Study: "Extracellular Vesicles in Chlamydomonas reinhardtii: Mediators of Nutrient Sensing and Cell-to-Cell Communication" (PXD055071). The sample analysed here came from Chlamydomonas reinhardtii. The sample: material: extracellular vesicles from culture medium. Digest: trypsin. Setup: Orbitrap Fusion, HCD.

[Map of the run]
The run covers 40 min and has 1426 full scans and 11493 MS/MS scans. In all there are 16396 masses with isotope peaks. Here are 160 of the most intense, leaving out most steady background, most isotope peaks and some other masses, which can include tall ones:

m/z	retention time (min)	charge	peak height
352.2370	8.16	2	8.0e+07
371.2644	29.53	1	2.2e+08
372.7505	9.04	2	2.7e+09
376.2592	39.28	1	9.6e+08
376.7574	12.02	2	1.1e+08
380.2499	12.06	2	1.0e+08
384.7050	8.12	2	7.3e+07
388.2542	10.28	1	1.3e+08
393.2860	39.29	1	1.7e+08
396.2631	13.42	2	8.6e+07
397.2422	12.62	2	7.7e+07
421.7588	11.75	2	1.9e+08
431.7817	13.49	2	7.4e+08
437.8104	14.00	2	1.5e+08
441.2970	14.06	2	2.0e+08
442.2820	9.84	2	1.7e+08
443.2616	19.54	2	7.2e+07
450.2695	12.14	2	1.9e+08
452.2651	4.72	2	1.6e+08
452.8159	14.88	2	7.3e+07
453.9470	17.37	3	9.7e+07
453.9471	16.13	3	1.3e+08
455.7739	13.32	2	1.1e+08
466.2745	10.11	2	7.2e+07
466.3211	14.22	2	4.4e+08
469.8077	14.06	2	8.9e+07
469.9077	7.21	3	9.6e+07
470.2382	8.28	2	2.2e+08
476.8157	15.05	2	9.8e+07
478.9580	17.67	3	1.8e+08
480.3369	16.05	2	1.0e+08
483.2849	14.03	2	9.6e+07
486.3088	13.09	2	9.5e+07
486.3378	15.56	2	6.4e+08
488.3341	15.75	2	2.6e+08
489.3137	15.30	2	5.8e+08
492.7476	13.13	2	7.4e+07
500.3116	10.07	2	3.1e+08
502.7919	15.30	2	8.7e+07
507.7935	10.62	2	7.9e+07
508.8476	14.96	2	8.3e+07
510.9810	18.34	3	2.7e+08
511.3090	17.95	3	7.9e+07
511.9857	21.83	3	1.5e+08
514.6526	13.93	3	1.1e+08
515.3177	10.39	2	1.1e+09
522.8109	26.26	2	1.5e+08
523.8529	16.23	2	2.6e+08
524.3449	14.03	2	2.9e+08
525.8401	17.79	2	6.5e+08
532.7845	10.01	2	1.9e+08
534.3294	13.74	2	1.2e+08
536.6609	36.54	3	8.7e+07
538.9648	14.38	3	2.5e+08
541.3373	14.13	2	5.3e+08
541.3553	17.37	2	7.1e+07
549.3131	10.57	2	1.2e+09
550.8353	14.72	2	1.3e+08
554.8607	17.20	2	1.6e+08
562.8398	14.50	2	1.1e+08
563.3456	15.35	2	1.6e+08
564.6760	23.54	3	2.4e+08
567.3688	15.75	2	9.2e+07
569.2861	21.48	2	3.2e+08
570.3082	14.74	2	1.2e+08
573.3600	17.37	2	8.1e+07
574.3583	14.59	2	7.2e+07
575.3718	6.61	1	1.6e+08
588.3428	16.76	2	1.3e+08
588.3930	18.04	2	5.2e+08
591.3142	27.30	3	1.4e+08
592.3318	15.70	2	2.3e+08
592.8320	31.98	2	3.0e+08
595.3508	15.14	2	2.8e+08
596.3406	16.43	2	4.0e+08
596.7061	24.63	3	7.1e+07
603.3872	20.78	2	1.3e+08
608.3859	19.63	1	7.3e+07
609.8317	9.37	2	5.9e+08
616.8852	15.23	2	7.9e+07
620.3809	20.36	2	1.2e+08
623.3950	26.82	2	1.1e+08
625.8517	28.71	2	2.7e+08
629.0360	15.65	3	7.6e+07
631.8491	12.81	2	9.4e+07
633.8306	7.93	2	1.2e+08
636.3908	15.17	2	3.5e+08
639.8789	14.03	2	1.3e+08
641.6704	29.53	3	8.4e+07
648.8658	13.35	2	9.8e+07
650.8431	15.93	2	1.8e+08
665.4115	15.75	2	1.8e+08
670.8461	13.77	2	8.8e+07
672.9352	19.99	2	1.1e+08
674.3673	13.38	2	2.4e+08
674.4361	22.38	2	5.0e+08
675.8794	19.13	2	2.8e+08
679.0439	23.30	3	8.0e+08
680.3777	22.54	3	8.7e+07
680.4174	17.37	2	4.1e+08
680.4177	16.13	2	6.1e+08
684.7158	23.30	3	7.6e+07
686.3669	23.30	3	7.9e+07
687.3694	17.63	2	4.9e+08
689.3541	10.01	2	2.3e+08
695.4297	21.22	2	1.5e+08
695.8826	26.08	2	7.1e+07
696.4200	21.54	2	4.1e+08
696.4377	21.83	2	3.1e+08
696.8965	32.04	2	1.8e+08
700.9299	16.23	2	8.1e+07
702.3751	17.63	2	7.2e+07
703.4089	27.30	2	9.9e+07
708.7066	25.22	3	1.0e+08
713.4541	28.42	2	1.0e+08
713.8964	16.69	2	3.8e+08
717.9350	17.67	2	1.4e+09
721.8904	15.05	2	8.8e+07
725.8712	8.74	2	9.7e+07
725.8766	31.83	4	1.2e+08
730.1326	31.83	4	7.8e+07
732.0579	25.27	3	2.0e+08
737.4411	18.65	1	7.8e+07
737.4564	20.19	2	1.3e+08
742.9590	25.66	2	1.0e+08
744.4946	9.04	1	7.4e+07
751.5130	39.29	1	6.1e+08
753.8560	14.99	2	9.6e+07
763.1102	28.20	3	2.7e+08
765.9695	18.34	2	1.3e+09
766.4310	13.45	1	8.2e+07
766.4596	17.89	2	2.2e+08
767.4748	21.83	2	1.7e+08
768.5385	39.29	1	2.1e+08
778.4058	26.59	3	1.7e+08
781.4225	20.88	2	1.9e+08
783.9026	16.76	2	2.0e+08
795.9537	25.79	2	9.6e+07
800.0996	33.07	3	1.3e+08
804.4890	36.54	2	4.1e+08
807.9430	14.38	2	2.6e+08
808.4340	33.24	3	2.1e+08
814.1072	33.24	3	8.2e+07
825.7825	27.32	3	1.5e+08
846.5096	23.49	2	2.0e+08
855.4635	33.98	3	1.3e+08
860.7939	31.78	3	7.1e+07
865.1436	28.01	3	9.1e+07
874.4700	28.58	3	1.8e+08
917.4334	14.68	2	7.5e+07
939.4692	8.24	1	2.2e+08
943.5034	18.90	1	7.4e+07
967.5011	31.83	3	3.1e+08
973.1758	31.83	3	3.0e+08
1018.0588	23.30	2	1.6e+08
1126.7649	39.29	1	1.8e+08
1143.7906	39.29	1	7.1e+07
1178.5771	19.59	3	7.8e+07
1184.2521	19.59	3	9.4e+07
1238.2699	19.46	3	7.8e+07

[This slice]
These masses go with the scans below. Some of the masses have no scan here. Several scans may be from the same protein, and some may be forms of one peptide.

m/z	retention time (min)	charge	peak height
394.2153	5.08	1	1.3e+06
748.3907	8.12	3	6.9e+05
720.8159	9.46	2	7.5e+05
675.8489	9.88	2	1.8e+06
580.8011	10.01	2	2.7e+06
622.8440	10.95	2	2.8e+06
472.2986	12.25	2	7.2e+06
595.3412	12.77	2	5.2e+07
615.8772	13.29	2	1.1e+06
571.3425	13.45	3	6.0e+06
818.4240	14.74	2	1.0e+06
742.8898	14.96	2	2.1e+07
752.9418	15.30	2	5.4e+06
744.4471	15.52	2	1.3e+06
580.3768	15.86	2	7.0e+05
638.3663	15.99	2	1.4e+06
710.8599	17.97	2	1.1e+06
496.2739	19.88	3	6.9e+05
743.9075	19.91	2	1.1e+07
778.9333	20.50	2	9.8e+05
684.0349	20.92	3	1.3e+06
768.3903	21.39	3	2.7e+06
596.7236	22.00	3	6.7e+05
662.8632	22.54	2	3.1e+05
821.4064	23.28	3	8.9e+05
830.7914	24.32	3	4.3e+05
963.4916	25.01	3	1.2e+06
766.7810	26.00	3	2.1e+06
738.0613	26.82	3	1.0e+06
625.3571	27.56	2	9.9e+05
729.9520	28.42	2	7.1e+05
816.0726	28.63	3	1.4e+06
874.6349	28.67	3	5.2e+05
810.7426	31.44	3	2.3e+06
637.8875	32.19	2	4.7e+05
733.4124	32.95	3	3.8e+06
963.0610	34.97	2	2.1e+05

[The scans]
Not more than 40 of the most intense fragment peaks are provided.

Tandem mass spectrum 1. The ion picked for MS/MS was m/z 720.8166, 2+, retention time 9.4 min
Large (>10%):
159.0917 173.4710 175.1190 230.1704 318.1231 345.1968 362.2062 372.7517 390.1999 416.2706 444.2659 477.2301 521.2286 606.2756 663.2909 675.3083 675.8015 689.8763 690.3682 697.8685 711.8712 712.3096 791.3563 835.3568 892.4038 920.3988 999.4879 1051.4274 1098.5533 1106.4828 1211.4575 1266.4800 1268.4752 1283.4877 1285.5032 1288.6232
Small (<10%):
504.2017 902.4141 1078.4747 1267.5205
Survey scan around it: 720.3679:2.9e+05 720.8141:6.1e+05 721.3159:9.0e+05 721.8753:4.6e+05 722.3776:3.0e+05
Suggested sequence: (+229.16)-C(+57.02)SEGQEWC(+57.02)R
How sure: near certain, 99%
Protein: G8 domain-containing protein (CHLRE_06g279700v5, A0A2K3DPJ3)
Annotated peaks:
* 175.12 = y1
* 521.23 = y3
* 835.36 = y6
* 1051.43 = y8
* 390.20 = b1
* 477.23 = b2
* 606.28 = b3
* 663.29 = b4
* 791.36 = b5
* 920.40 = b6
* 1106.48 = b7
* 318.12 = y2-NH3
* 504.20 = y3-NH3
* 362.21 = a1
* 892.40 = a6
* 159.09 = immonium W
* 230.17 = intact tag

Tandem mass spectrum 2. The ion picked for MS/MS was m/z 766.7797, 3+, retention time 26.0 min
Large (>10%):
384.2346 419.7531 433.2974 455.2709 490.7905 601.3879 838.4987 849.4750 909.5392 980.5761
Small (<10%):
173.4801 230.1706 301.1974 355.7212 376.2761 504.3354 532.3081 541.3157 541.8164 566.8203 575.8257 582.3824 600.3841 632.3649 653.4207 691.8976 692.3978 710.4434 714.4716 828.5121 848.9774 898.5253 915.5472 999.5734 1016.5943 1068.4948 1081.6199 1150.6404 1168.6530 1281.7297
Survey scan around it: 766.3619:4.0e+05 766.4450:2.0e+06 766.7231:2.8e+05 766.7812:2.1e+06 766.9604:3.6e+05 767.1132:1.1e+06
Suggested sequence: (+229.16)-GPVVAGGAAATSLTSNLPAGK(+229.16) at M+1
How sure: near certain, 99%
Protein: FAS1 domain-containing protein (CHLRE_16g693950v5, A0A2K3CSC7)
Annotated peaks:
* 376.28 = y1
* 433.30 = y2
* 504.34 = y3
* 601.39 = y4
* 301.20 = y4(2+)
* 714.47 = y5
* 828.51 = y6
* 915.55 = y7
* 1016.59 = y8
* 582.38 = b4
* 653.42 = b5
* 710.44 = b6
* 838.50 = b8
* 909.54 = b9
* 980.58 = b10
* 1081.62 = b11
* 1168.65 = b12
* 1281.73 = b13
* 898.53 = y7-NH3
* 999.57 = y8-NH3
* 849.48 = y17-H2O(2+)
* 1150.64 = b12-H2O
* 230.17 = intact tag

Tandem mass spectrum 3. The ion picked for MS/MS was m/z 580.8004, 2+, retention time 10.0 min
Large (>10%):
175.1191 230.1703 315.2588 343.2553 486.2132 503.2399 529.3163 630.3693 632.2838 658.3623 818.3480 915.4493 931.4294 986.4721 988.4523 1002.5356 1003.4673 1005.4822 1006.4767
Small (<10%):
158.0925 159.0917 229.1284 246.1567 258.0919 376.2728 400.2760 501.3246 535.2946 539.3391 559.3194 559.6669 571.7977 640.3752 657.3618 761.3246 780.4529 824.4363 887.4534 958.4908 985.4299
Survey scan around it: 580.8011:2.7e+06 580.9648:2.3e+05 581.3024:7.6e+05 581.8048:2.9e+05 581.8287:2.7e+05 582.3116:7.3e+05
Suggested sequence: (+229.16)-VAEEC(+57.02)APR
How sure: toss-up, 55%
Protein: Uncharacterized protein (CHLRE_09g397327v5, A0A2K3DEN6), if the peptide is right
Annotated peaks:
* 175.12 = y1
* 503.24 = y4
* 632.28 = y5
* 761.32 = y6
* 400.28 = b2
* 529.32 = b3
* 658.36 = b4
* 158.09 = y1-NH3
* 486.21 = y4-NH3
* 501.32 = a3
* 630.37 = a4
* 571.80 = precursor-H2O(2+)
* 230.17 = intact tag

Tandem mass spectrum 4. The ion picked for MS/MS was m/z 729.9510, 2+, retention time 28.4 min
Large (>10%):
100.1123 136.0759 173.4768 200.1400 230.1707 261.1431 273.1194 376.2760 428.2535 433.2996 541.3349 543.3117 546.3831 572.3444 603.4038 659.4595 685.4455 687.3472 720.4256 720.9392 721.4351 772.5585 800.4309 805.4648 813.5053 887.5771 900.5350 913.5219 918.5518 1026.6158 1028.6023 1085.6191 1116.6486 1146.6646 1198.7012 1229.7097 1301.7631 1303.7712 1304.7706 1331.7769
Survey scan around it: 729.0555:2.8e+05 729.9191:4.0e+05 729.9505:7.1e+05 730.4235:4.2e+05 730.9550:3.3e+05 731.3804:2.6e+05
Suggested sequence: (+229.16)-LNDDLLIGK(+229.16)
How sure: near certain, 99%
Protein: MHD domain-containing protein (CHLRE_02g146600v5, A0A2K3E3P6)
Annotated peaks:
* 376.28 = y1
* 433.30 = y2
* 546.38 = y3
* 659.46 = y4
* 772.56 = y5
* 887.58 = y6
* 1116.65 = y8
* 687.35 = b4
* 800.43 = b5
* 913.52 = b6
* 1026.62 = b7
* 720.94 = precursor-H2O(2+)
* 721.44 = precursor-NH3(2+)
* 230.17 = intact tag

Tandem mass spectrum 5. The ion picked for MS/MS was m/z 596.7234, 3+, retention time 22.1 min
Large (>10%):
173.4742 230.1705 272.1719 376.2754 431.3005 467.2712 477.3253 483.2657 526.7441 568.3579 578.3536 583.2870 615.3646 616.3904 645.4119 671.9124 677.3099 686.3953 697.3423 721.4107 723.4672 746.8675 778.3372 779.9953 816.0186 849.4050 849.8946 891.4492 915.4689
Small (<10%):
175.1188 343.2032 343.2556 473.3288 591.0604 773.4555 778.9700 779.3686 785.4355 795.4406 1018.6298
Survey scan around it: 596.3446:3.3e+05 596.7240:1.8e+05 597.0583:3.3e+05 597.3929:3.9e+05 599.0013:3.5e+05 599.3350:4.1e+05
Suggested sequence: (+229.16)-LTIIQEQK(+229.16)K(+229.16)
How sure: very likely, 90%
Protein: 40S ribosomal protein S4 (CHLRE_06g308250v5, A8IMP6)
Annotated peaks:
* 376.28 = y1
* 431.30 = y3(2+)
* 616.39 = y6(2+)
* 723.47 = y8(2+)
* 343.26 = b1
* 230.17 = intact tag

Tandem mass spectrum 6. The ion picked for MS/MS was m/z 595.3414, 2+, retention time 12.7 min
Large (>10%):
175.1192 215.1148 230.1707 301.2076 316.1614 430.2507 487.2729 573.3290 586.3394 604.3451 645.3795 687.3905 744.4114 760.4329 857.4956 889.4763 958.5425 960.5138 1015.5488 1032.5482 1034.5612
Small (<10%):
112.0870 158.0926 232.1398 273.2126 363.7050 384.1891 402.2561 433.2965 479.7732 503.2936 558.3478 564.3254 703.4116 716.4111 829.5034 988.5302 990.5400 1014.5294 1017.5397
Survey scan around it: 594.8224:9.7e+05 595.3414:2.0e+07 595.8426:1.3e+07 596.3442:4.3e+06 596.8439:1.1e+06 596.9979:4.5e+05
Suggested sequence: (+229.16)-AEGVTGLTGR
How sure: near certain, 99%
Protein: G8 domain-containing protein (CHLRE_06g279700v5, A0A2K3DPJ3)
Annotated peaks:
* 175.12 = y1
* 232.14 = y2
* 503.29 = y5
* 604.35 = y6
* 703.41 = y7
* 760.43 = y8
* 889.48 = y9
* 301.21 = b1
* 430.25 = b2
* 487.27 = b3
* 586.34 = b4
* 687.39 = b5
* 744.41 = b6
* 857.50 = b7
* 958.54 = b8
* 158.09 = y1-NH3
* 215.11 = y2-NH3
* 316.16 = y3-NH3
* 273.21 = a1
* 402.26 = a2
* 558.35 = a4
* 716.41 = a6
* 829.50 = a7
* 112.09 = immonium R-NH3
* 230.17 = intact tag

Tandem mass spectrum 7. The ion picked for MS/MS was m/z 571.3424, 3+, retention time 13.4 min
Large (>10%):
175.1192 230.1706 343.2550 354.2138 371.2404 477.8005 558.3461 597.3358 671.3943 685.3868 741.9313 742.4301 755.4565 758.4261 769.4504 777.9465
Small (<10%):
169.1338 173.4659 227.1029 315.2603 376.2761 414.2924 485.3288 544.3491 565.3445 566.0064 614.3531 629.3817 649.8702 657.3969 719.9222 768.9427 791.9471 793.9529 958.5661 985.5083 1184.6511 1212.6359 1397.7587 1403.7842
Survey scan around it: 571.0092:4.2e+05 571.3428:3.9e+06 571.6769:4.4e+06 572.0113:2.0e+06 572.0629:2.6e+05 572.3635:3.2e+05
Suggested sequence: (+229.16)-LAASGEK(+229.16)PEPVR
How sure: near certain, 99%
Protein: Uncharacterized protein (CHLRE_08g360900v5, A8J493)
Annotated peaks:
* 175.12 = y1
* 371.24 = y3
* 597.34 = y5
* 477.80 = y6(2+)
* 614.35 = y9(2+)
* 649.87 = y10(2+)
* 685.39 = y11(2+)
* 343.26 = b1
* 414.29 = b2
* 485.33 = b3
* 629.38 = b5
* 758.43 = b6
* 558.35 = b7(2+)
* 671.39 = b9(2+)
* 719.92 = b10(2+)
* 769.45 = b11(2+)
* 354.21 = y3-NH3
* 315.26 = a1
* 565.34 = precursor-H2O(3+)
* 227.10 = internal-PE
* 230.17 = intact tag

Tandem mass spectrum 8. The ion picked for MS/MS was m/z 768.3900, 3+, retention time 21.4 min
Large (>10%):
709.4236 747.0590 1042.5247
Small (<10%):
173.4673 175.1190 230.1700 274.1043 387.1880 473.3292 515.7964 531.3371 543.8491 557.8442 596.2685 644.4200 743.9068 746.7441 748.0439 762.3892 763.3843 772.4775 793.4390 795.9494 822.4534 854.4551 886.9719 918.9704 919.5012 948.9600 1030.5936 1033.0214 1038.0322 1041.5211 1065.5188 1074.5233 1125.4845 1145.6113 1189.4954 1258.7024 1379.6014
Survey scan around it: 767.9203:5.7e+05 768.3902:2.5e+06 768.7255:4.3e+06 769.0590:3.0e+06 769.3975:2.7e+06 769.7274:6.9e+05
Suggested sequence: (+229.16)-LSTLQSVRPAYM(+15.99)DEYER
How sure: very likely, 90%
Protein: Uncharacterized protein (CHLRE_17g721250v5, A0A2K3CQB1)
Annotated peaks:
* 175.12 = y1
* 596.27 = y4
* 1189.50 = y9
* 531.34 = b3
* 644.42 = b4
* 772.48 = b5
* 557.84 = b8(2+)
* 854.46 = b13(2+)
* 918.97 = b14(2+)
* 1125.48 = y9-CH4SO
* 747.06 = precursor-CH4SO(3+)
* 762.39 = precursor-H2O(3+)
* 230.17 = intact tag

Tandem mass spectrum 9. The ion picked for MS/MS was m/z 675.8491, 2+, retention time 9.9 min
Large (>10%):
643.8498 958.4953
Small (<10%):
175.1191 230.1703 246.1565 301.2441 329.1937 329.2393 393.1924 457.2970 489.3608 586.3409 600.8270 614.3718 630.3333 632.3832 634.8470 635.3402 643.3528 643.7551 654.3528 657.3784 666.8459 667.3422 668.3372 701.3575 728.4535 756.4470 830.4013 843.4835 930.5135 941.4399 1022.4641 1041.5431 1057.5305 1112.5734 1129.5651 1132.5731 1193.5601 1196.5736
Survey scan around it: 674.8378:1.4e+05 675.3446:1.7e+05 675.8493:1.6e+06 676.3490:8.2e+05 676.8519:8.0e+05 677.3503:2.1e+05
Suggested sequence: (+229.16)-VQEAVSDM(+15.99)AR
How sure: near certain, 99%
Protein: Nucleolar protein 56 (CHLRE_12g525200v5, A0A2K3D4E7)
Annotated peaks:
* 175.12 = y1
* 246.16 = y2
* 393.19 = y3
* 1022.46 = y9
* 329.24 = b1
* 457.30 = b2
* 586.34 = b3
* 657.38 = b4
* 756.45 = b5
* 843.48 = b6
* 329.19 = y3-CH4SO
* 701.36 = y7-CH4SO
* 830.40 = y8-CH4SO
* 1041.54 = b8-CH4SO
* 1112.57 = b9-CH4SO
* 301.24 = a1
* 728.45 = a5
* 643.85 = precursor-CH4SO(2+)
* 666.85 = precursor-H2O(2+)
* 667.34 = precursor-NH3(2+)
* 230.17 = intact tag

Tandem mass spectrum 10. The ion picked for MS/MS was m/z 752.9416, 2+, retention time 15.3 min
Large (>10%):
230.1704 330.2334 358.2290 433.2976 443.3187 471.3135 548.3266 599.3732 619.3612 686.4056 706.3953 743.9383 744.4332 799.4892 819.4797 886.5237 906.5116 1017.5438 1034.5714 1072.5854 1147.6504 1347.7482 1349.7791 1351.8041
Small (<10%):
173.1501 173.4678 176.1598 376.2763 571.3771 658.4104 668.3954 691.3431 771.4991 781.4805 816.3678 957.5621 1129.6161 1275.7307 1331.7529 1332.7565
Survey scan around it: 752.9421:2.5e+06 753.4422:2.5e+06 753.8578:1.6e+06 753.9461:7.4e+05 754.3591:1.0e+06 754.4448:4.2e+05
Suggested sequence: (+229.16)-QIQSISADGK(+229.16)
How sure: near certain, 99%
Protein: G8 domain-containing protein (CHLRE_06g279700v5, A0A2K3DPJ3)
Annotated peaks:
* 376.28 = y1
* 433.30 = y2
* 548.33 = y3
* 619.36 = y4
* 706.40 = y5
* 819.48 = y6
* 906.51 = y7
* 1034.57 = y8
* 1147.65 = y9
* 358.23 = b1
* 471.31 = b2
* 599.37 = b3
* 686.41 = b4
* 799.49 = b5
* 886.52 = b6
* 957.56 = b7
* 1072.59 = b8
* 1129.62 = b9
* 1017.54 = y8-NH3
* 668.40 = b4-H2O
* 781.48 = b5-H2O
* 330.23 = a1
* 443.32 = a2
* 571.38 = a3
* 658.41 = a4
* 771.50 = a5
* 743.94 = precursor-H2O(2+)
* 744.43 = precursor-NH3(2+)
* 230.17 = intact tag

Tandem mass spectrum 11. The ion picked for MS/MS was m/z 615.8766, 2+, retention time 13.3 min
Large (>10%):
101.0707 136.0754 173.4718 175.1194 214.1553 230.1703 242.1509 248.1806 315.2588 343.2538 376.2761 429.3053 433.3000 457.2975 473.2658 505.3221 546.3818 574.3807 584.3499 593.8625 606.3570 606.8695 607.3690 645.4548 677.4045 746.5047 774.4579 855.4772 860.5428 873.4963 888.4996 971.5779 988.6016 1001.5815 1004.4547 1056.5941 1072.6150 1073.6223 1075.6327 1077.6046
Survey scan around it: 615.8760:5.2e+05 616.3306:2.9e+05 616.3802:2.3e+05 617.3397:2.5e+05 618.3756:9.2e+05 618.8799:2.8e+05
Suggested sequence: (+229.16)-LNPATEK(+229.16)
How sure: very likely, 85%
Not ruled out: (+229.16)-INPATEK(+229.16), long shot, 5%
The sequence fits with Ile and with Leu.
Protein: Dynein-1-alpha heavy chain, flagellar inner arm I1 complex (DHC1, Q9SMH3)
Annotated peaks, assuming the first:
* 376.28 = y1
* 505.32 = y2
* 677.40 = y4
* 774.46 = y5
* 888.50 = y6
* 343.25 = b1
* 457.30 = b2
* 855.48 = b6
* 315.26 = a1
* 429.31 = a2
* 606.87 = precursor-H2O(2+)
* 607.37 = precursor-NH3(2+)
* 230.17 = intact tag

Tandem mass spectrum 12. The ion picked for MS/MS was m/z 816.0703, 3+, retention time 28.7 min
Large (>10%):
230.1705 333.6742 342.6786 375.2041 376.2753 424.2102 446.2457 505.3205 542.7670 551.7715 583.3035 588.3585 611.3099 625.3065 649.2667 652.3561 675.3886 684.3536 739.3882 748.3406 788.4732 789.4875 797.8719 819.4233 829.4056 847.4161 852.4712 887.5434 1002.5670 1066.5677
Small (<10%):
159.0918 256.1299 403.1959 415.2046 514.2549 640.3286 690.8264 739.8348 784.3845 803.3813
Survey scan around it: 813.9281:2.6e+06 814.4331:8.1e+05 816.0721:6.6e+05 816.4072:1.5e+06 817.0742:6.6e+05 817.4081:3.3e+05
Suggested sequence: (+229.16)-TDHTYPTGFMDVISM(+15.99)EK(+229.16)
How sure: near certain, 99%
Protein: 40S ribosomal protein S4 (CHLRE_06g308250v5, A8IMP6)
Annotated peaks:
* 376.28 = y1
* 505.32 = y2
* 652.36 = y3
* 739.39 = y4
* 852.47 = y5
* 1066.57 = y7
* 446.25 = b2
* 583.30 = b3
* 684.35 = b4
* 342.68 = b4(2+)
* 847.42 = b5
* 424.21 = b5(2+)
* 551.77 = b8(2+)
* 625.31 = b9(2+)
* 690.83 = b10(2+)
* 748.34 = b11(2+)
* 797.87 = b12(2+)
* 588.36 = y3-CH4SO
* 675.39 = y4-CH4SO
* 788.47 = y5-CH4SO
* 887.54 = y6-CH4SO
* 1002.57 = y7-CH4SO
* 333.67 = b4-H2O(2+)
* 829.41 = b5-H2O
* 415.20 = b5-H2O(2+)
* 514.25 = b7-H2O(2+)
* 542.77 = b8-H2O(2+)
* 819.42 = a5
* 256.13 = internal-PTG
* 403.20 = internal-PTGF
* 649.27 = internal-PTGFMD
* 230.17 = intact tag

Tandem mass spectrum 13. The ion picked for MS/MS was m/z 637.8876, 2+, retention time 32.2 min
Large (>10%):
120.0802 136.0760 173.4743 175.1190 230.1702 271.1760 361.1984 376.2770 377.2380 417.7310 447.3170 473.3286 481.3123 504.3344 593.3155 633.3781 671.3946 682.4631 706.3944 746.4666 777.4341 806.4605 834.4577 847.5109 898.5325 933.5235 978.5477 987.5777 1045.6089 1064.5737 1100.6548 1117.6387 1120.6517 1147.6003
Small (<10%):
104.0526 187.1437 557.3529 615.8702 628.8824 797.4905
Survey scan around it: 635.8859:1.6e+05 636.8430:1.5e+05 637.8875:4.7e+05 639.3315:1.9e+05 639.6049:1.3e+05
Suggested sequence: (+229.16)-FTDIAPLLR
How sure: near certain, 99%
Protein: Uncharacterized protein (CHLRE_12g513950v5, A8JHB2)
Annotated peaks:
* 175.12 = y1
* 682.46 = y6
* 797.49 = y7
* 898.53 = y8
* 377.24 = b1
* 593.32 = b3
* 706.39 = b4
* 777.43 = b5
* 987.58 = b7
* 1100.65 = b8
* 271.18 = y2-NH3
* 481.31 = y4-NH3
* 628.88 = precursor-H2O(2+)
* 120.08 = immonium F
* 230.17 = intact tag
Likely also present: (+229.16)-VVENYVMTIEGAK(+229.16) (3+), giving y1 376.28, y3 504.33, b3 557.35, y4 633.38, b4 671.39, b5 834.46, y6 847.51, b6 933.52, y7 978.55

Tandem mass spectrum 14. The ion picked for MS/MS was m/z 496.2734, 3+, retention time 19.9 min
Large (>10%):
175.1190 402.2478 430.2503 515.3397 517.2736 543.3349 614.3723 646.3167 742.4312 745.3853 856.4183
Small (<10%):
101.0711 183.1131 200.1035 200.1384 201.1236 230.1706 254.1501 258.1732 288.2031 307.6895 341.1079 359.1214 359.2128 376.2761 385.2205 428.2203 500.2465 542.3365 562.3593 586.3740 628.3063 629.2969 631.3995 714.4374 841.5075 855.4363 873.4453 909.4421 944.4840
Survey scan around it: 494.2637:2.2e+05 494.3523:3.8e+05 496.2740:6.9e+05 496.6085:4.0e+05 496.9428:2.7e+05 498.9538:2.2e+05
Suggested sequence: (+229.16)-EAIAQVEDNIR
How sure: near certain, 99%
Protein: Uncharacterized protein (CHLRE_17g721250v5, A0A2K3CQB1)
Annotated peaks:
* 175.12 = y1
* 288.20 = y2
* 402.25 = y3
* 517.27 = y4
* 646.32 = y5
* 745.39 = y6
* 873.45 = y7
* 944.48 = y8
* 359.21 = b1
* 430.25 = b2
* 543.33 = b3
* 614.37 = b4
* 742.43 = b5
* 841.51 = b6
* 385.22 = y3-NH3
* 500.25 = y4-NH3
* 628.31 = y5-H2O
* 855.44 = y7-H2O
* 856.42 = y7-NH3
* 428.22 = y7-H2O(2+)
* 515.34 = a3
* 586.37 = a4
* 714.44 = a5
* 200.10 = internal-AQ
* 341.11 = internal-EDN-H2O
* 359.12 = internal-EDN
* 101.07 = immonium Q
* 230.17 = intact tag

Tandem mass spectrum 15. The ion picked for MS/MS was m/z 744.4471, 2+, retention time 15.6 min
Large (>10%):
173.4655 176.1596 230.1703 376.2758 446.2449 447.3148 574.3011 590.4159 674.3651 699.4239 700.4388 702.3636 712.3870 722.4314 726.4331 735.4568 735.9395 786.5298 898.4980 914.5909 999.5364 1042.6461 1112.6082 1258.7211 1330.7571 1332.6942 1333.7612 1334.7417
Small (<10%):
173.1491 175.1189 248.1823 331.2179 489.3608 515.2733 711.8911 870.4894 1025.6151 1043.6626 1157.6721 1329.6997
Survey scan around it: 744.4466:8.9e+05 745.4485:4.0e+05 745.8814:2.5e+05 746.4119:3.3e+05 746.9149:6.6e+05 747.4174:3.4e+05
Suggested sequence: (+229.16)-TDQQPVTLK(+229.16)
How sure: near certain, 98%
Protein: Uncharacterized protein (CHLRE_03g207000v5, A8IX68)
Annotated peaks:
* 376.28 = y1
* 489.36 = y2
* 786.53 = y5
* 914.59 = y6
* 1042.65 = y7
* 1157.67 = y8
* 331.22 = b1
* 446.24 = b2
* 574.30 = b3
* 702.36 = b4
* 999.54 = b7
* 1112.61 = b8
* 1025.62 = y7-NH3
* 674.37 = a4
* 735.94 = precursor-NH3(2+)
* 230.17 = intact tag

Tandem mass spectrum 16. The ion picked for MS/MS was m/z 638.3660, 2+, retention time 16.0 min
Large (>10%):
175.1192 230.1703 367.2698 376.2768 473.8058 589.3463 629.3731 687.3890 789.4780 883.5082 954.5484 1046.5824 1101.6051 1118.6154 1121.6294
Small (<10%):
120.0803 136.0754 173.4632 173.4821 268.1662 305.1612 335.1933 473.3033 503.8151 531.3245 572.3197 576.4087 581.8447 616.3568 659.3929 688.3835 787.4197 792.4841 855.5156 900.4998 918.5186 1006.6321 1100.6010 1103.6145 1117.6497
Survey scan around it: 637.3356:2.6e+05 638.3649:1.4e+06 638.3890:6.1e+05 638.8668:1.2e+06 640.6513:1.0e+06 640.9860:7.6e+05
Suggested sequence: (+42.01)-ATDK(+229.16)PVAFR
How sure: very likely, 95%
Protein: Uncharacterized protein (CHLRE_03g154950v5, A8J7L6)
Annotated peaks:
* 175.12 = y1
* 589.35 = y5
* 473.81 = y6(2+)
* 531.32 = y7(2+)
* 581.84 = y8(2+)
* 687.39 = b4
* 883.51 = b6
* 954.55 = b7
* 305.16 = y2-NH3
* 572.32 = y5-NH3
* 335.19 = b4-H2O(2+)
* 659.39 = a4
* 855.52 = a6
* 268.17 = internal-PVA
* 120.08 = immonium F
* 230.17 = intact tag

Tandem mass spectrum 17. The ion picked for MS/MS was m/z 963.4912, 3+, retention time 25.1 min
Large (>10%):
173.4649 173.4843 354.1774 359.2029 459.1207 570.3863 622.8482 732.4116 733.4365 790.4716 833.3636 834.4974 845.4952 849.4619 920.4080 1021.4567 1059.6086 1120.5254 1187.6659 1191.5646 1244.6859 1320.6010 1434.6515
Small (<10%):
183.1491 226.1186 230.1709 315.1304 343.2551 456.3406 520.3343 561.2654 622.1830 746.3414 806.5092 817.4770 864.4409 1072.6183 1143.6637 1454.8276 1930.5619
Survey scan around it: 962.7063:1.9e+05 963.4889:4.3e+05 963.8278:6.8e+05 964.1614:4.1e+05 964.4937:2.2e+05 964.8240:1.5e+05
Suggested sequence: (+229.16)-LINYTPQQGPINEAVTSSNASDSPR
How sure: near certain, 99%
Protein: Uncharacterized protein (CHLRE_17g721450v5, A0A2K3CQA5)
Annotated peaks:
* 359.20 = y3
* 561.27 = y5
* 746.34 = y7
* 833.36 = y8
* 920.41 = y9
* 1021.46 = y10
* 1120.53 = y11
* 1191.56 = y12
* 1320.60 = y13
* 1434.65 = y14
* 343.26 = b1
* 456.34 = b2
* 570.39 = b3
* 733.44 = b4
* 834.50 = b5
* 1059.61 = b7
* 1187.67 = b8
* 1244.69 = b9
* 1454.83 = b11
* 817.48 = b5-NH3
* 226.12 = internal-PQ
* 315.13 = internal-NEA
* 354.18 = internal-PQQ
* 230.17 = intact tag

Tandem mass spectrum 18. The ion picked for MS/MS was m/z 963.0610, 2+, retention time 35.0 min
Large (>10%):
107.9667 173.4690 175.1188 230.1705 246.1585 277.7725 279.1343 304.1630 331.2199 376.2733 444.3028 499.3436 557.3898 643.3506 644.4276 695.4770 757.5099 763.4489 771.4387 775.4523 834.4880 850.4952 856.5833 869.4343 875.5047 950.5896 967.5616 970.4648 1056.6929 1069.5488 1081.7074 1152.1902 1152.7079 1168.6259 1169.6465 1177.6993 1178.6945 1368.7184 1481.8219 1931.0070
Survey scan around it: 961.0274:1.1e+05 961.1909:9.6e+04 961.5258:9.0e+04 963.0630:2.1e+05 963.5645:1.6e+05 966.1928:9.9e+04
Suggested sequence: (+229.16)-TLLSIVVTPELPEER
How sure: near certain, 99%
Protein: VWFA domain-containing protein (CHLRE_09g401900v5, A0A2K3DCR6)
Annotated peaks:
* 175.12 = y1
* 304.16 = y2
* 643.35 = y5
* 869.43 = y7
* 970.46 = y8
* 1069.55 = y9
* 1168.63 = y10
* 1368.72 = y12
* 1481.82 = y13
* 331.22 = b1
* 444.30 = b2
* 557.39 = b3
* 644.43 = b4
* 757.51 = b5
* 856.58 = b6
* 1056.69 = b8
* 230.17 = intact tag

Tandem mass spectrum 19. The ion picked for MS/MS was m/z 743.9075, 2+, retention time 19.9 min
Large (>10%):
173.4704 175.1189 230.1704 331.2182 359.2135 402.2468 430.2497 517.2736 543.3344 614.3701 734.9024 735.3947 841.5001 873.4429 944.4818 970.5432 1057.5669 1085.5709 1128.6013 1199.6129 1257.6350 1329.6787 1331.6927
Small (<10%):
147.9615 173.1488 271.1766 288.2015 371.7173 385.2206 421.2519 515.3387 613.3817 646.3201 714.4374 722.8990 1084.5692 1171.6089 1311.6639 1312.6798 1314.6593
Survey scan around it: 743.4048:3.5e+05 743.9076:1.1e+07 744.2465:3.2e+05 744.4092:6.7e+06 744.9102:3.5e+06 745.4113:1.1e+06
Same neutral mass as scan 14, in a different charge state and at about the same time. Shared peaks include scan 14's b6, y1, y2, y3, y4, y5, y7 and y8.
Suggested sequence: (+229.16)-EAIAQVEDNIR
How sure: near certain, 99%
Protein: Uncharacterized protein (CHLRE_17g721250v5, A0A2K3CQB1)
Annotated peaks:
* 175.12 = y1
* 288.20 = y2
* 402.25 = y3
* 517.27 = y4
* 646.32 = y5
* 873.44 = y7
* 944.48 = y8
* 1057.57 = y9
* 1128.60 = y10
* 359.21 = b1
* 430.25 = b2
* 543.33 = b3
* 614.37 = b4
* 841.50 = b6
* 970.54 = b7
* 1085.57 = b8
* 1199.61 = b9
* 271.18 = y2-NH3
* 385.22 = y3-NH3
* 331.22 = a1
* 515.34 = a3
* 734.90 = precursor-H2O(2+)
* 735.39 = precursor-NH3(2+)
* 230.17 = intact tag

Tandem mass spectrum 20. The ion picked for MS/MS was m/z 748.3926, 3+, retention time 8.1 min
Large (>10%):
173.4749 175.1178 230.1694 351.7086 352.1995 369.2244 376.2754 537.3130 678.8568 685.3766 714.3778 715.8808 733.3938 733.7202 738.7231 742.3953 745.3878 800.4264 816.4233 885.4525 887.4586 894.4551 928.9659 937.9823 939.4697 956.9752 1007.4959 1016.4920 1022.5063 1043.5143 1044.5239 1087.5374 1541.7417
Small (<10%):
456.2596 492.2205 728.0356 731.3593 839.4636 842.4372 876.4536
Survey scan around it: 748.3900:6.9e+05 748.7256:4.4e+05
Suggested sequence: (+229.16)-TASGRPGAGATAEAATTSSPPR
How sure: near certain, 99%
Protein: Uncharacterized protein (CHLRE_16g669000v5, A0A2K3CUC8)
Annotated peaks:
* 175.12 = y1
* 369.22 = y3
* 456.26 = y4
* 745.39 = y7
* 816.42 = y8
* 887.46 = y9
* 1016.49 = y10
* 1087.54 = y11
* 1541.74 = y17
* 956.98 = y21(2+)
* 351.71 = b5(2+)
* 678.86 = b13(2+)
* 714.38 = b14(2+)
* 800.43 = b16(2+)
* 894.46 = b18(2+)
* 937.98 = b19(2+)
* 352.20 = y3-NH3
* 685.38 = b5-NH3
* 839.46 = b7-NH3
* 842.44 = b17-NH3(2+)
* 885.45 = b18-H2O(2+)
* 928.97 = b19-H2O(2+)
* 742.40 = precursor-H2O(3+)
* 230.17 = intact tag

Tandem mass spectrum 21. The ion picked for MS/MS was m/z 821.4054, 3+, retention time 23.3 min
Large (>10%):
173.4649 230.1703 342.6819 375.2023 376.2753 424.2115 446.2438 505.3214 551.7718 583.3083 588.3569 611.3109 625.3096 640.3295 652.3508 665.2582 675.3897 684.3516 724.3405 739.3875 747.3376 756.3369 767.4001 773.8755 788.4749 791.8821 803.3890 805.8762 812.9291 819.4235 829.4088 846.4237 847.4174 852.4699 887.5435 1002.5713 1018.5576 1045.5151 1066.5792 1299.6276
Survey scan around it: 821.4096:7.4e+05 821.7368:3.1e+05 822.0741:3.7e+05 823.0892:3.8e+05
Against scan 12, this peptide measures about 16.01 Da heavier. Recurring here: scan 12's b8(2+), b9(2+), y1, y2, y3, y4, y5 and y7. Shifted by that mass, divided by the ion's charge: scan 12's b11(2+) to 756.34, b12(2+) to 805.88.
Suggested sequence: (+229.16)-TDHTYPTGFM(+15.99)DVISM(+15.99)EK(+229.16)
How sure: near certain, 99%
Protein: 40S ribosomal protein S4 (CHLRE_06g308250v5, A8IMP6)
Annotated peaks:
* 376.28 = y1
* 505.32 = y2
* 652.35 = y3
* 739.39 = y4
* 852.47 = y5
* 1066.58 = y7
* 446.24 = b2
* 583.31 = b3
* 684.35 = b4
* 342.68 = b4(2+)
* 847.42 = b5
* 424.21 = b5(2+)
* 1045.52 = b7
* 551.77 = b8(2+)
* 625.31 = b9(2+)
* 756.34 = b11(2+)
* 805.88 = b12(2+)
* 588.36 = y3-CH4SO
* 675.39 = y4-CH4SO
* 788.47 = y5-CH4SO
* 887.54 = y6-CH4SO
* 1002.57 = y7-CH4SO
* 829.41 = b5-H2O
* 747.34 = b11-H2O(2+)
* 819.42 = a5
* 665.26 = internal-PTGFM(+15.99)D
* 230.17 = intact tag

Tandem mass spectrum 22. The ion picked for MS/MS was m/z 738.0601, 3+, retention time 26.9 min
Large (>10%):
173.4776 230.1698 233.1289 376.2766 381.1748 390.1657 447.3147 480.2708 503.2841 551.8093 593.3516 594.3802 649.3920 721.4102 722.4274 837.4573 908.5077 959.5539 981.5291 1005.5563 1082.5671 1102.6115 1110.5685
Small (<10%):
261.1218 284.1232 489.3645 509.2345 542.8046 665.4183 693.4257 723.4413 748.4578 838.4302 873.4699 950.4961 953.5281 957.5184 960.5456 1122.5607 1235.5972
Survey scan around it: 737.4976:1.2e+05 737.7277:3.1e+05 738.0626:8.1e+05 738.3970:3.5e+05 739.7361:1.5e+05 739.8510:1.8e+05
Suggested sequence: (+229.16)-SYLQPYEPPADGAFAK(+229.16)
How sure: near certain, 99%
Protein: Dynein-1-alpha heavy chain, flagellar inner arm I1 complex (DHC1, Q9SMH3)
Annotated peaks:
* 376.28 = y1
* 447.31 = y2
* 594.38 = y3
* 665.42 = y4
* 837.46 = y6
* 908.51 = y7
* 1005.56 = y8
* 503.28 = y8(2+)
* 1102.61 = y9
* 551.81 = y9(2+)
* 480.27 = b2
* 593.35 = b3
* 721.41 = b4
* 981.53 = b6
* 1110.57 = b7
* 542.80 = y9-H2O(2+)
* 953.53 = a6
* 1082.57 = a7
* 233.13 = internal-PY-CO
* 261.12 = internal-PY
* 284.12 = internal-PAD
* 381.17 = internal-PPAD
* 390.17 = internal-PYE
* 509.23 = internal-PPADGA
* 230.17 = intact tag

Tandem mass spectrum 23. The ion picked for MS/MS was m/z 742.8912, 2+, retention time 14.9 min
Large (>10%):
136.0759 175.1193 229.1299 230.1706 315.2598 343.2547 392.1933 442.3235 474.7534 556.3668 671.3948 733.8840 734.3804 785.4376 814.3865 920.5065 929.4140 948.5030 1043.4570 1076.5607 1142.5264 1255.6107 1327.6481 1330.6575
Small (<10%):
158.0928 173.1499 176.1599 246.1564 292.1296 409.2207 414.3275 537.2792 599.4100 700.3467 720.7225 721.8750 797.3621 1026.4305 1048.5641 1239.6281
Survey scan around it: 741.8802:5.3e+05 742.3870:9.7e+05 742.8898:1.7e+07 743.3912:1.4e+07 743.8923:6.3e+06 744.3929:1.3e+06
Suggested sequence: (+229.16)-IVNDNYQYAR
How sure: near certain, 99%
Protein: Nucleolar protein 56 (CHLRE_12g525200v5, A0A2K3D4E7)
Annotated peaks:
* 175.12 = y1
* 246.16 = y2
* 409.22 = y3
* 537.28 = y4
* 700.35 = y5
* 814.39 = y6
* 929.41 = y7
* 1043.46 = y8
* 1142.53 = y9
* 343.25 = b1
* 442.32 = b2
* 556.37 = b3
* 671.39 = b4
* 785.44 = b5
* 948.50 = b6
* 1076.56 = b7
* 1239.63 = b8
* 158.09 = y1-NH3
* 229.13 = y2-NH3
* 392.19 = y3-NH3
* 797.36 = y6-NH3
* 1026.43 = y8-NH3
* 315.26 = a1
* 414.33 = a2
* 920.51 = a6
* 1048.56 = a7
* 733.88 = precursor-H2O(2+)
* 734.38 = precursor-NH3(2+)
* 292.13 = internal-YQ
* 136.08 = immonium Y
* 230.17 = intact tag

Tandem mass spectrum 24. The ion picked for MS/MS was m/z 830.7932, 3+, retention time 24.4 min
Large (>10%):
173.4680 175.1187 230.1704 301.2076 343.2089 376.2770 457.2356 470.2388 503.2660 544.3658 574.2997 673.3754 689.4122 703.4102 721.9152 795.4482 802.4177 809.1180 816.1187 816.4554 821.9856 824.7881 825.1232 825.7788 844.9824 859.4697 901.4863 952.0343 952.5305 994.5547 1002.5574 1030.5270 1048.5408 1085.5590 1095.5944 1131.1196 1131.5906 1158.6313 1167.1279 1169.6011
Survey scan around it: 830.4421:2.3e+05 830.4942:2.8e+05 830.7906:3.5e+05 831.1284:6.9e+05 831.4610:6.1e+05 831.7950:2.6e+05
Suggested sequence: (+229.16)-ASDAVEVFK(+229.16)PETGLTPTNR
How sure: near certain, 99%
Protein: Cytochrome b-c1 complex subunit Rieske, mitochondrial (risp, Q8HEB4)
Annotated peaks:
* 175.12 = y1
* 859.47 = y8
* 1085.56 = y10
* 721.92 = y11(2+)
* 795.45 = y12(2+)
* 844.98 = y13(2+)
* 994.55 = y16(2+)
* 1095.59 = y18(2+)
* 301.21 = b1
* 503.27 = b3
* 574.30 = b4
* 673.38 = b5
* 802.42 = b6
* 901.49 = b7
* 1048.54 = b8
* 703.41 = b9(2+)
* 816.46 = b11(2+)
* 952.03 = b14(2+)
* 1002.56 = b15(2+)
* 1158.63 = b18(2+)
* 470.24 = y4-NH3
* 824.79 = precursor-H2O(3+)
* 825.12 = precursor-NH3(3+)
* 230.17 = intact tag
* 952.53 = b14(2+) 13C

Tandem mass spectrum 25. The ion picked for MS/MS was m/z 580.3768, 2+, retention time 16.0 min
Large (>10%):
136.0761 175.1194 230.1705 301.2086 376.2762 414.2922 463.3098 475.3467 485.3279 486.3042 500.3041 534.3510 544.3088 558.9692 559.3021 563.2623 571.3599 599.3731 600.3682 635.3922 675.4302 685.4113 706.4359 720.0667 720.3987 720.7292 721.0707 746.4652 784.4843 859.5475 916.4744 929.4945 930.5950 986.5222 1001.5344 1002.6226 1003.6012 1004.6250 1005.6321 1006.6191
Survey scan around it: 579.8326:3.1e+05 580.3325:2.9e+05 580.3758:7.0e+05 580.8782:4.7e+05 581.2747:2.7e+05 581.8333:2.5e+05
Suggested sequence: (+229.16)-AIAAEVK(+229.16)
How sure: toss-up, 60%
Protein: Uncharacterized protein (CHLRE_24g755497v5, A0A2K3CN34), if the peptide is right
Annotated peaks:
* 376.28 = y1
* 475.35 = y2
* 675.43 = y4
* 746.47 = y5
* 859.55 = y6
* 301.21 = b1
* 414.29 = b2
* 485.33 = b3
* 685.41 = b5
* 784.48 = b6
* 230.17 = intact tag

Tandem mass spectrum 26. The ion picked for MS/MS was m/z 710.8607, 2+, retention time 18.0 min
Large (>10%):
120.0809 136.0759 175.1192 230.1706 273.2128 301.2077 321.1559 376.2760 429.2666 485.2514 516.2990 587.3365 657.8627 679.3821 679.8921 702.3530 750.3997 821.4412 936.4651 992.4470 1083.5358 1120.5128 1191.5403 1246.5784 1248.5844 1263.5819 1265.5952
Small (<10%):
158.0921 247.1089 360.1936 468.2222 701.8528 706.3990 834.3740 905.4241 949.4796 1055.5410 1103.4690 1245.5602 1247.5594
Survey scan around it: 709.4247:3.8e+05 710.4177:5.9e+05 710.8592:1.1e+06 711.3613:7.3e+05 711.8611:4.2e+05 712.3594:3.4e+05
Suggested sequence: (+229.16)-AQSAYADFYR
How sure: near certain, 99%
Protein: Uncharacterized protein (CHLRE_17g734516v5, A8IW48)
Annotated peaks:
* 175.12 = y1
* 485.25 = y3
* 834.37 = y6
* 905.42 = y7
* 992.45 = y8
* 1120.51 = y9
* 301.21 = b1
* 429.27 = b2
* 516.30 = b3
* 587.34 = b4
* 750.40 = b5
* 821.44 = b6
* 936.47 = b7
* 1083.54 = b8
* 158.09 = y1-NH3
* 321.16 = y2-NH3
* 468.22 = y3-NH3
* 273.21 = a1
* 1055.54 = a8
* 701.85 = precursor-H2O(2+)
* 120.08 = immonium F
* 136.08 = immonium Y
* 230.17 = intact tag
* 702.35 = precursor-H2O(2+) 13C

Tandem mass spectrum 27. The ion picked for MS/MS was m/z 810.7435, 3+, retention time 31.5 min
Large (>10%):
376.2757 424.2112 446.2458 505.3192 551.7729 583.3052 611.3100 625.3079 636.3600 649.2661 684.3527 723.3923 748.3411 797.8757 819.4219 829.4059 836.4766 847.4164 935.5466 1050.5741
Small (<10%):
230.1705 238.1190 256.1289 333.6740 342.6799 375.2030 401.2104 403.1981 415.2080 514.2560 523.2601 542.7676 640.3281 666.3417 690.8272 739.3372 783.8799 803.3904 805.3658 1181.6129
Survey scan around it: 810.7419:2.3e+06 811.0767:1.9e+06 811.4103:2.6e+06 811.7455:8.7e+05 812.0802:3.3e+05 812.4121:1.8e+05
Compared with scan 12, this peptide measures about 15.98 Da lighter. The peaks in common include that scan's b5(2+), b8(2+), b9(2+), b10(2+), b11(2+), b12(2+), y1 and y2. Moved by the same mass: that scan's y3 to 636.36, y4 to 723.39, y5 to 836.48, y7 to 1050.57.
Suggested sequence: (+229.16)-TDHTYPTGFMDVISMEK(+229.16)
How sure: near certain, 99%
Protein: 40S ribosomal protein S4 (CHLRE_06g308250v5, A8IMP6)
Annotated peaks:
* 376.28 = y1
* 505.32 = y2
* 636.36 = y3
* 723.39 = y4
* 836.48 = y5
* 935.55 = y6
* 1050.57 = y7
* 1181.61 = y8
* 446.25 = b2
* 583.31 = b3
* 684.35 = b4
* 342.68 = b4(2+)
* 847.42 = b5
* 424.21 = b5(2+)
* 523.26 = b7(2+)
* 551.77 = b8(2+)
* 625.31 = b9(2+)
* 690.83 = b10(2+)
* 748.34 = b11(2+)
* 797.88 = b12(2+)
* 666.34 = b4-H2O
* 333.67 = b4-H2O(2+)
* 829.41 = b5-H2O
* 415.21 = b5-H2O(2+)
* 514.26 = b7-H2O(2+)
* 542.77 = b8-H2O(2+)
* 739.34 = b11-H2O(2+)
* 819.42 = a5
* 238.12 = internal-PTG-H2O
* 256.13 = internal-PTG
* 403.20 = internal-PTGF
* 649.27 = internal-PTGFMD
* 230.17 = intact tag

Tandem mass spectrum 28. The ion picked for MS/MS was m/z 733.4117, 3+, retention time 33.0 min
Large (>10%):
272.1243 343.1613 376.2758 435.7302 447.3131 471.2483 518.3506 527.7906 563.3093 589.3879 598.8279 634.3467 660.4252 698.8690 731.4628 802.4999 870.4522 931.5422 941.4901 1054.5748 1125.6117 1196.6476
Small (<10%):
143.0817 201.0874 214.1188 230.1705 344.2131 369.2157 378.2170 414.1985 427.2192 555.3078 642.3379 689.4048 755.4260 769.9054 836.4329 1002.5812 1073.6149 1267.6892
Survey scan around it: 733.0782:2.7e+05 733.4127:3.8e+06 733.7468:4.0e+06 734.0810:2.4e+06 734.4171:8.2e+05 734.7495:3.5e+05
Suggested sequence: (+229.16)-NPNSIDAIAAAEAAAAAAK(+229.16)
How sure: near certain, 99%
Protein: Uncharacterized protein (CHLRE_17g721450v5, A0A2K3CQA5)
Annotated peaks:
* 376.28 = y1
* 447.31 = y2
* 518.35 = y3
* 589.39 = y4
* 660.43 = y5
* 731.46 = y6
* 802.50 = y7
* 931.54 = y8
* 1002.58 = y9
* 1073.61 = y10
* 344.21 = b1
* 555.31 = b3
* 642.34 = b4
* 755.43 = b5
* 870.45 = b6
* 941.49 = b7
* 1054.57 = b8
* 1125.61 = b9
* 1196.65 = b10
* 1267.69 = b11
* 143.08 = internal-AA
* 201.09 = internal-AE
* 214.12 = internal-AAA
* 272.12 = internal-AAE
* 343.16 = internal-AAAE
* 230.17 = intact tag

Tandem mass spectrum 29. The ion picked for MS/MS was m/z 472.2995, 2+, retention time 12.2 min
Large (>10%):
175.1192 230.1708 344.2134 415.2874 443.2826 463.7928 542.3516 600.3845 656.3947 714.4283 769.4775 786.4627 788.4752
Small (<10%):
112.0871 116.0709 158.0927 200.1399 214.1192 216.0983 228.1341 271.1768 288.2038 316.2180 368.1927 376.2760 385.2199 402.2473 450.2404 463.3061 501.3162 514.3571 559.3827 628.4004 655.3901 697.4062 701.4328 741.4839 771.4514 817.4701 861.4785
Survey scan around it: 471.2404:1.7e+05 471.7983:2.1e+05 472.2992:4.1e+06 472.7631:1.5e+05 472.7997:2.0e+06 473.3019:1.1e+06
Suggested sequence: (+229.16)-NVAAALR
How sure: toss-up, 50%
Protein: Guanylate cyclase domain-containing protein (CHLRE_14g628850v5, A0A2K3CYK6), if the peptide is right
Annotated peaks:
* 175.12 = y1
* 288.20 = y2
* 501.32 = y5
* 600.38 = y6
* 344.21 = b1
* 443.28 = b2
* 656.39 = b5
* 769.48 = b6
* 158.09 = y1-NH3
* 271.18 = y2-NH3
* 316.22 = a1
* 415.29 = a2
* 628.40 = a5
* 741.48 = a6
* 214.12 = internal-AAA
* 112.09 = immonium R-NH3
* 230.17 = intact tag

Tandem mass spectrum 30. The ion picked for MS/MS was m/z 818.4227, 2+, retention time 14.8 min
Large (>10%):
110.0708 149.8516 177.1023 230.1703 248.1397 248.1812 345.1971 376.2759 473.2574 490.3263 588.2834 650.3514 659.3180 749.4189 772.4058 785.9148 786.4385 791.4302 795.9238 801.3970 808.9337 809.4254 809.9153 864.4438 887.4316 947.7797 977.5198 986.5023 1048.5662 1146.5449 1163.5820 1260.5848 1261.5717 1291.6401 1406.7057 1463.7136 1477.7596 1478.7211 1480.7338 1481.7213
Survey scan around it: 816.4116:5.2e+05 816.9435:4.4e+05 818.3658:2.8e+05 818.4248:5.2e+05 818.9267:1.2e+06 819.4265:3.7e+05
Suggested sequence: (+229.16)-DQDAIDVC(+57.02)NK(+229.16)
How sure: near certain, 99%
Protein: MGS-like domain-containing protein (CHLRE_12g537581v5, A0A2K3D597)
Annotated peaks:
* 376.28 = y1
* 490.33 = y2
* 650.35 = y3
* 749.42 = y4
* 864.44 = y5
* 977.52 = y6
* 1048.57 = y7
* 1163.58 = y8
* 1291.64 = y9
* 345.20 = b1
* 473.26 = b2
* 588.28 = b3
* 659.32 = b4
* 772.41 = b5
* 887.43 = b6
* 986.50 = b7
* 1146.54 = b8
* 1260.58 = b9
* 809.43 = precursor-H2O(2+)
* 809.92 = precursor-NH3(2+)
* 230.17 = intact tag

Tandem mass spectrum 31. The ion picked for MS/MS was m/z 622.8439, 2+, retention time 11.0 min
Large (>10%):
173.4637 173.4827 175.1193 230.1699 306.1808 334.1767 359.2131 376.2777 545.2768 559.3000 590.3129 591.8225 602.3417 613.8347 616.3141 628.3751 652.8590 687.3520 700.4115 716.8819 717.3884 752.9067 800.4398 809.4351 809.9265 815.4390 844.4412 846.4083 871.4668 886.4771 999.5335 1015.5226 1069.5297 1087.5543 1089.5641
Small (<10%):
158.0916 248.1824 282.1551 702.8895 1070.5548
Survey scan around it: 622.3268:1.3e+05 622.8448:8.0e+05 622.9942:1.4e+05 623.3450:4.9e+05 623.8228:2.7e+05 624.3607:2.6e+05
Suggested sequence: (+229.16)-EADAALAQAR
How sure: near certain, 99%
Protein: Uncharacterized protein (CHLRE_16g669000v5, A0A2K3CUC8)
Annotated peaks:
* 175.12 = y1
* 700.41 = y7
* 815.44 = y8
* 886.48 = y9
* 359.21 = b1
* 545.28 = b3
* 616.31 = b4
* 687.35 = b5
* 800.44 = b6
* 871.47 = b7
* 999.53 = b8
* 158.09 = y1-NH3
* 613.83 = precursor-H2O(2+)
* 230.17 = intact tag

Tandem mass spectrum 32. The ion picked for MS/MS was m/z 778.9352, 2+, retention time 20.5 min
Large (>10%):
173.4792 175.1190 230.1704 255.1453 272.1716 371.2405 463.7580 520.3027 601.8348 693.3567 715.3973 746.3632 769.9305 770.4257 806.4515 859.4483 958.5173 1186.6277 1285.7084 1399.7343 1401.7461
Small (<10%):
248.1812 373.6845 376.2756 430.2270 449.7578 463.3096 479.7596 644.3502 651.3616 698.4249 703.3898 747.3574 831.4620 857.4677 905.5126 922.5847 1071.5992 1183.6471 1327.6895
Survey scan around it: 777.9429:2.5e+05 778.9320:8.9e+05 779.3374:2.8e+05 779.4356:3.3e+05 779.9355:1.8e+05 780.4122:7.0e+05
Suggested sequence: (+229.16)-GSGSNNIVLDVPR
How sure: near certain, 99%
Protein: Uncharacterized protein (CHLRE_16g669000v5, A0A2K3CUC8)
Annotated peaks:
* 175.12 = y1
* 272.17 = y2
* 371.24 = y3
* 698.42 = y6
* 520.30 = y9(2+)
* 1183.65 = y11
* 746.36 = b6
* 859.45 = b7
* 958.52 = b8
* 1071.60 = b9
* 1186.63 = b10
* 255.15 = y2-NH3
* 769.93 = precursor-H2O(2+)
* 770.43 = precursor-NH3(2+)
* 230.17 = intact tag

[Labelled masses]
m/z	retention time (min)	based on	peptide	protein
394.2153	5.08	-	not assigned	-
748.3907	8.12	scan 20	(+229.16)-TASGRPGAGATAEAATTSSPPR	Uncharacterized protein (A0A2K3CUC8)
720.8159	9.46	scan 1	(+229.16)-C(+57.02)SEGQEWC(+57.02)R	G8 domain-containing protein (A0A2K3DPJ3)
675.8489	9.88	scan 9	(+229.16)-VQEAVSDM(+15.99)AR	Nucleolar protein 56 (A0A2K3D4E7)
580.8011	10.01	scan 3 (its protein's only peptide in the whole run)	(+229.16)-VAEEC(+57.02)APR (uncertain)	Uncharacterized protein (A0A2K3DEN6), if the peptide is right (rests on one peptide)
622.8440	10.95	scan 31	(+229.16)-EADAALAQAR	Uncharacterized protein (A0A2K3CUC8)
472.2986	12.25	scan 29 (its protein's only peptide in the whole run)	(+229.16)-NVAAALR (only a guess)	Guanylate cyclase domain-containing protein (A0A2K3CYK6), if the peptide is right (rests on one peptide)
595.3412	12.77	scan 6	(+229.16)-AEGVTGLTGR	G8 domain-containing protein (A0A2K3DPJ3)
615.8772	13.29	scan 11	(+229.16)-LNPATEK(+229.16)	DHC1
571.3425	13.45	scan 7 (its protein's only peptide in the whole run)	(+229.16)-LAASGEK(+229.16)PEPVR	Uncharacterized protein (A8J493) (rests on one peptide)
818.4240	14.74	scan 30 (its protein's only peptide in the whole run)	(+229.16)-DQDAIDVC(+57.02)NK(+229.16)	MGS-like domain-containing protein (A0A2K3D597) (rests on one peptide)
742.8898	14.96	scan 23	(+229.16)-IVNDNYQYAR	Nucleolar protein 56 (A0A2K3D4E7)
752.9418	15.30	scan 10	(+229.16)-QIQSISADGK(+229.16)	G8 domain-containing protein (A0A2K3DPJ3)
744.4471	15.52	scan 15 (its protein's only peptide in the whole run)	(+229.16)-TDQQPVTLK(+229.16)	Uncharacterized protein (A8IX68) (rests on one peptide)
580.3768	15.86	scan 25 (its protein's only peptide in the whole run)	(+229.16)-AIAAEVK(+229.16) (uncertain)	Uncharacterized protein (A0A2K3CN34), if the peptide is right (rests on one peptide)
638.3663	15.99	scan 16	(+42.01)-ATDK(+229.16)PVAFR	Uncharacterized protein (A8J7L6)
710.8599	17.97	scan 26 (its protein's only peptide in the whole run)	(+229.16)-AQSAYADFYR	Uncharacterized protein (A8IW48) (rests on one peptide)
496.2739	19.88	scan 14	(+229.16)-EAIAQVEDNIR	Uncharacterized protein (A0A2K3CQB1)
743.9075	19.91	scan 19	(+229.16)-EAIAQVEDNIR	Uncharacterized protein (A0A2K3CQB1)
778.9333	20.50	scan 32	(+229.16)-GSGSNNIVLDVPR	Uncharacterized protein (A0A2K3CUC8)
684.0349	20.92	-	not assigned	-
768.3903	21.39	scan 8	(+229.16)-LSTLQSVRPAYM(+15.99)DEYER	Uncharacterized protein (A0A2K3CQB1)
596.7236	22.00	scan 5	(+229.16)-LTIIQEQK(+229.16)K(+229.16)	40S ribosomal protein S4 (A8IMP6)
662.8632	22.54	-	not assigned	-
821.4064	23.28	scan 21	(+229.16)-TDHTYPTGFM(+15.99)DVISM(+15.99)EK(+229.16)	40S ribosomal protein S4 (A8IMP6)
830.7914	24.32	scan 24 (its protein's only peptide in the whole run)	(+229.16)-ASDAVEVFK(+229.16)PETGLTPTNR	risp (rests on one peptide)
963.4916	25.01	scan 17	(+229.16)-LINYTPQQGPINEAVTSSNASDSPR	Uncharacterized protein (A0A2K3CQA5)
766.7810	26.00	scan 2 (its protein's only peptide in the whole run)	(+229.16)-GPVVAGGAAATSLTSNLPAGK(+229.16) at M+1	FAS1 domain-containing protein (A0A2K3CSC7) (rests on one peptide)
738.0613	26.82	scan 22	(+229.16)-SYLQPYEPPADGAFAK(+229.16)	DHC1
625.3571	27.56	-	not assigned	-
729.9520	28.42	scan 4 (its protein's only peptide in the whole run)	(+229.16)-LNDDLLIGK(+229.16)	MHD domain-containing protein (A0A2K3E3P6) (rests on one peptide)
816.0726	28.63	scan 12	(+229.16)-TDHTYPTGFMDVISM(+15.99)EK(+229.16)	40S ribosomal protein S4 (A8IMP6)
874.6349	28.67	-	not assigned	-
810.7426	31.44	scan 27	(+229.16)-TDHTYPTGFMDVISMEK(+229.16)	40S ribosomal protein S4 (A8IMP6)
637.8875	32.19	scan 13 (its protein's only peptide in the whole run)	(+229.16)-FTDIAPLLR	Uncharacterized protein (A8JHB2) (rests on one peptide)
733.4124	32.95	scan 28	(+229.16)-NPNSIDAIAAAEAAAAAAK(+229.16)	Uncharacterized protein (A0A2K3CQA5)
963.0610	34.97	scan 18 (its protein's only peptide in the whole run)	(+229.16)-TLLSIVVTPELPEER	VWFA domain-containing protein (A0A2K3DCR6) (rests on one peptide)

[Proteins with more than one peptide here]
- Scans 1, 6 and 10: 3 peptides of G8 domain-containing protein (CHLRE_06g279700v5, A0A2K3DPJ3). These scans cover residues 709-718, 953-961 and 1402-1411 of its 3831 residues.
- Scans 5, 12, 21 and 27: 2 peptides of 40S ribosomal protein S4 (CHLRE_06g308250v5, A8IMP6). These scans cover residues 78-94 and 246-254 of its 261 residues.
- Scans 8, 14 and 19: 2 peptides of Uncharacterized protein (CHLRE_17g721250v5, A0A2K3CQB1). These scans cover residues 183-193 and 227-243 of its 443 residues.
- Scans 9 and 23: 2 peptides of Nucleolar protein 56 (CHLRE_12g525200v5, A0A2K3D4E7). These scans cover residues 31-40 and 205-214 of its 503 residues.
- Scans 11 and 22: 2 peptides of Dynein-1-alpha heavy chain, flagellar inner arm I1 complex (DHC1, Q9SMH3). These scans cover residues 2544-2559 and 4442-4448 of its 4625 residues.
- Scans 17 and 28: 2 peptides of Uncharacterized protein (CHLRE_17g721450v5, A0A2K3CQA5). These scans cover residues 518-561 of its 578 residues.
- Scans 20, 31 and 32: 3 peptides of Uncharacterized protein (CHLRE_16g669000v5, A0A2K3CUC8). These scans cover residues 77-86, 113-125 and 156-177 of its 973 residues.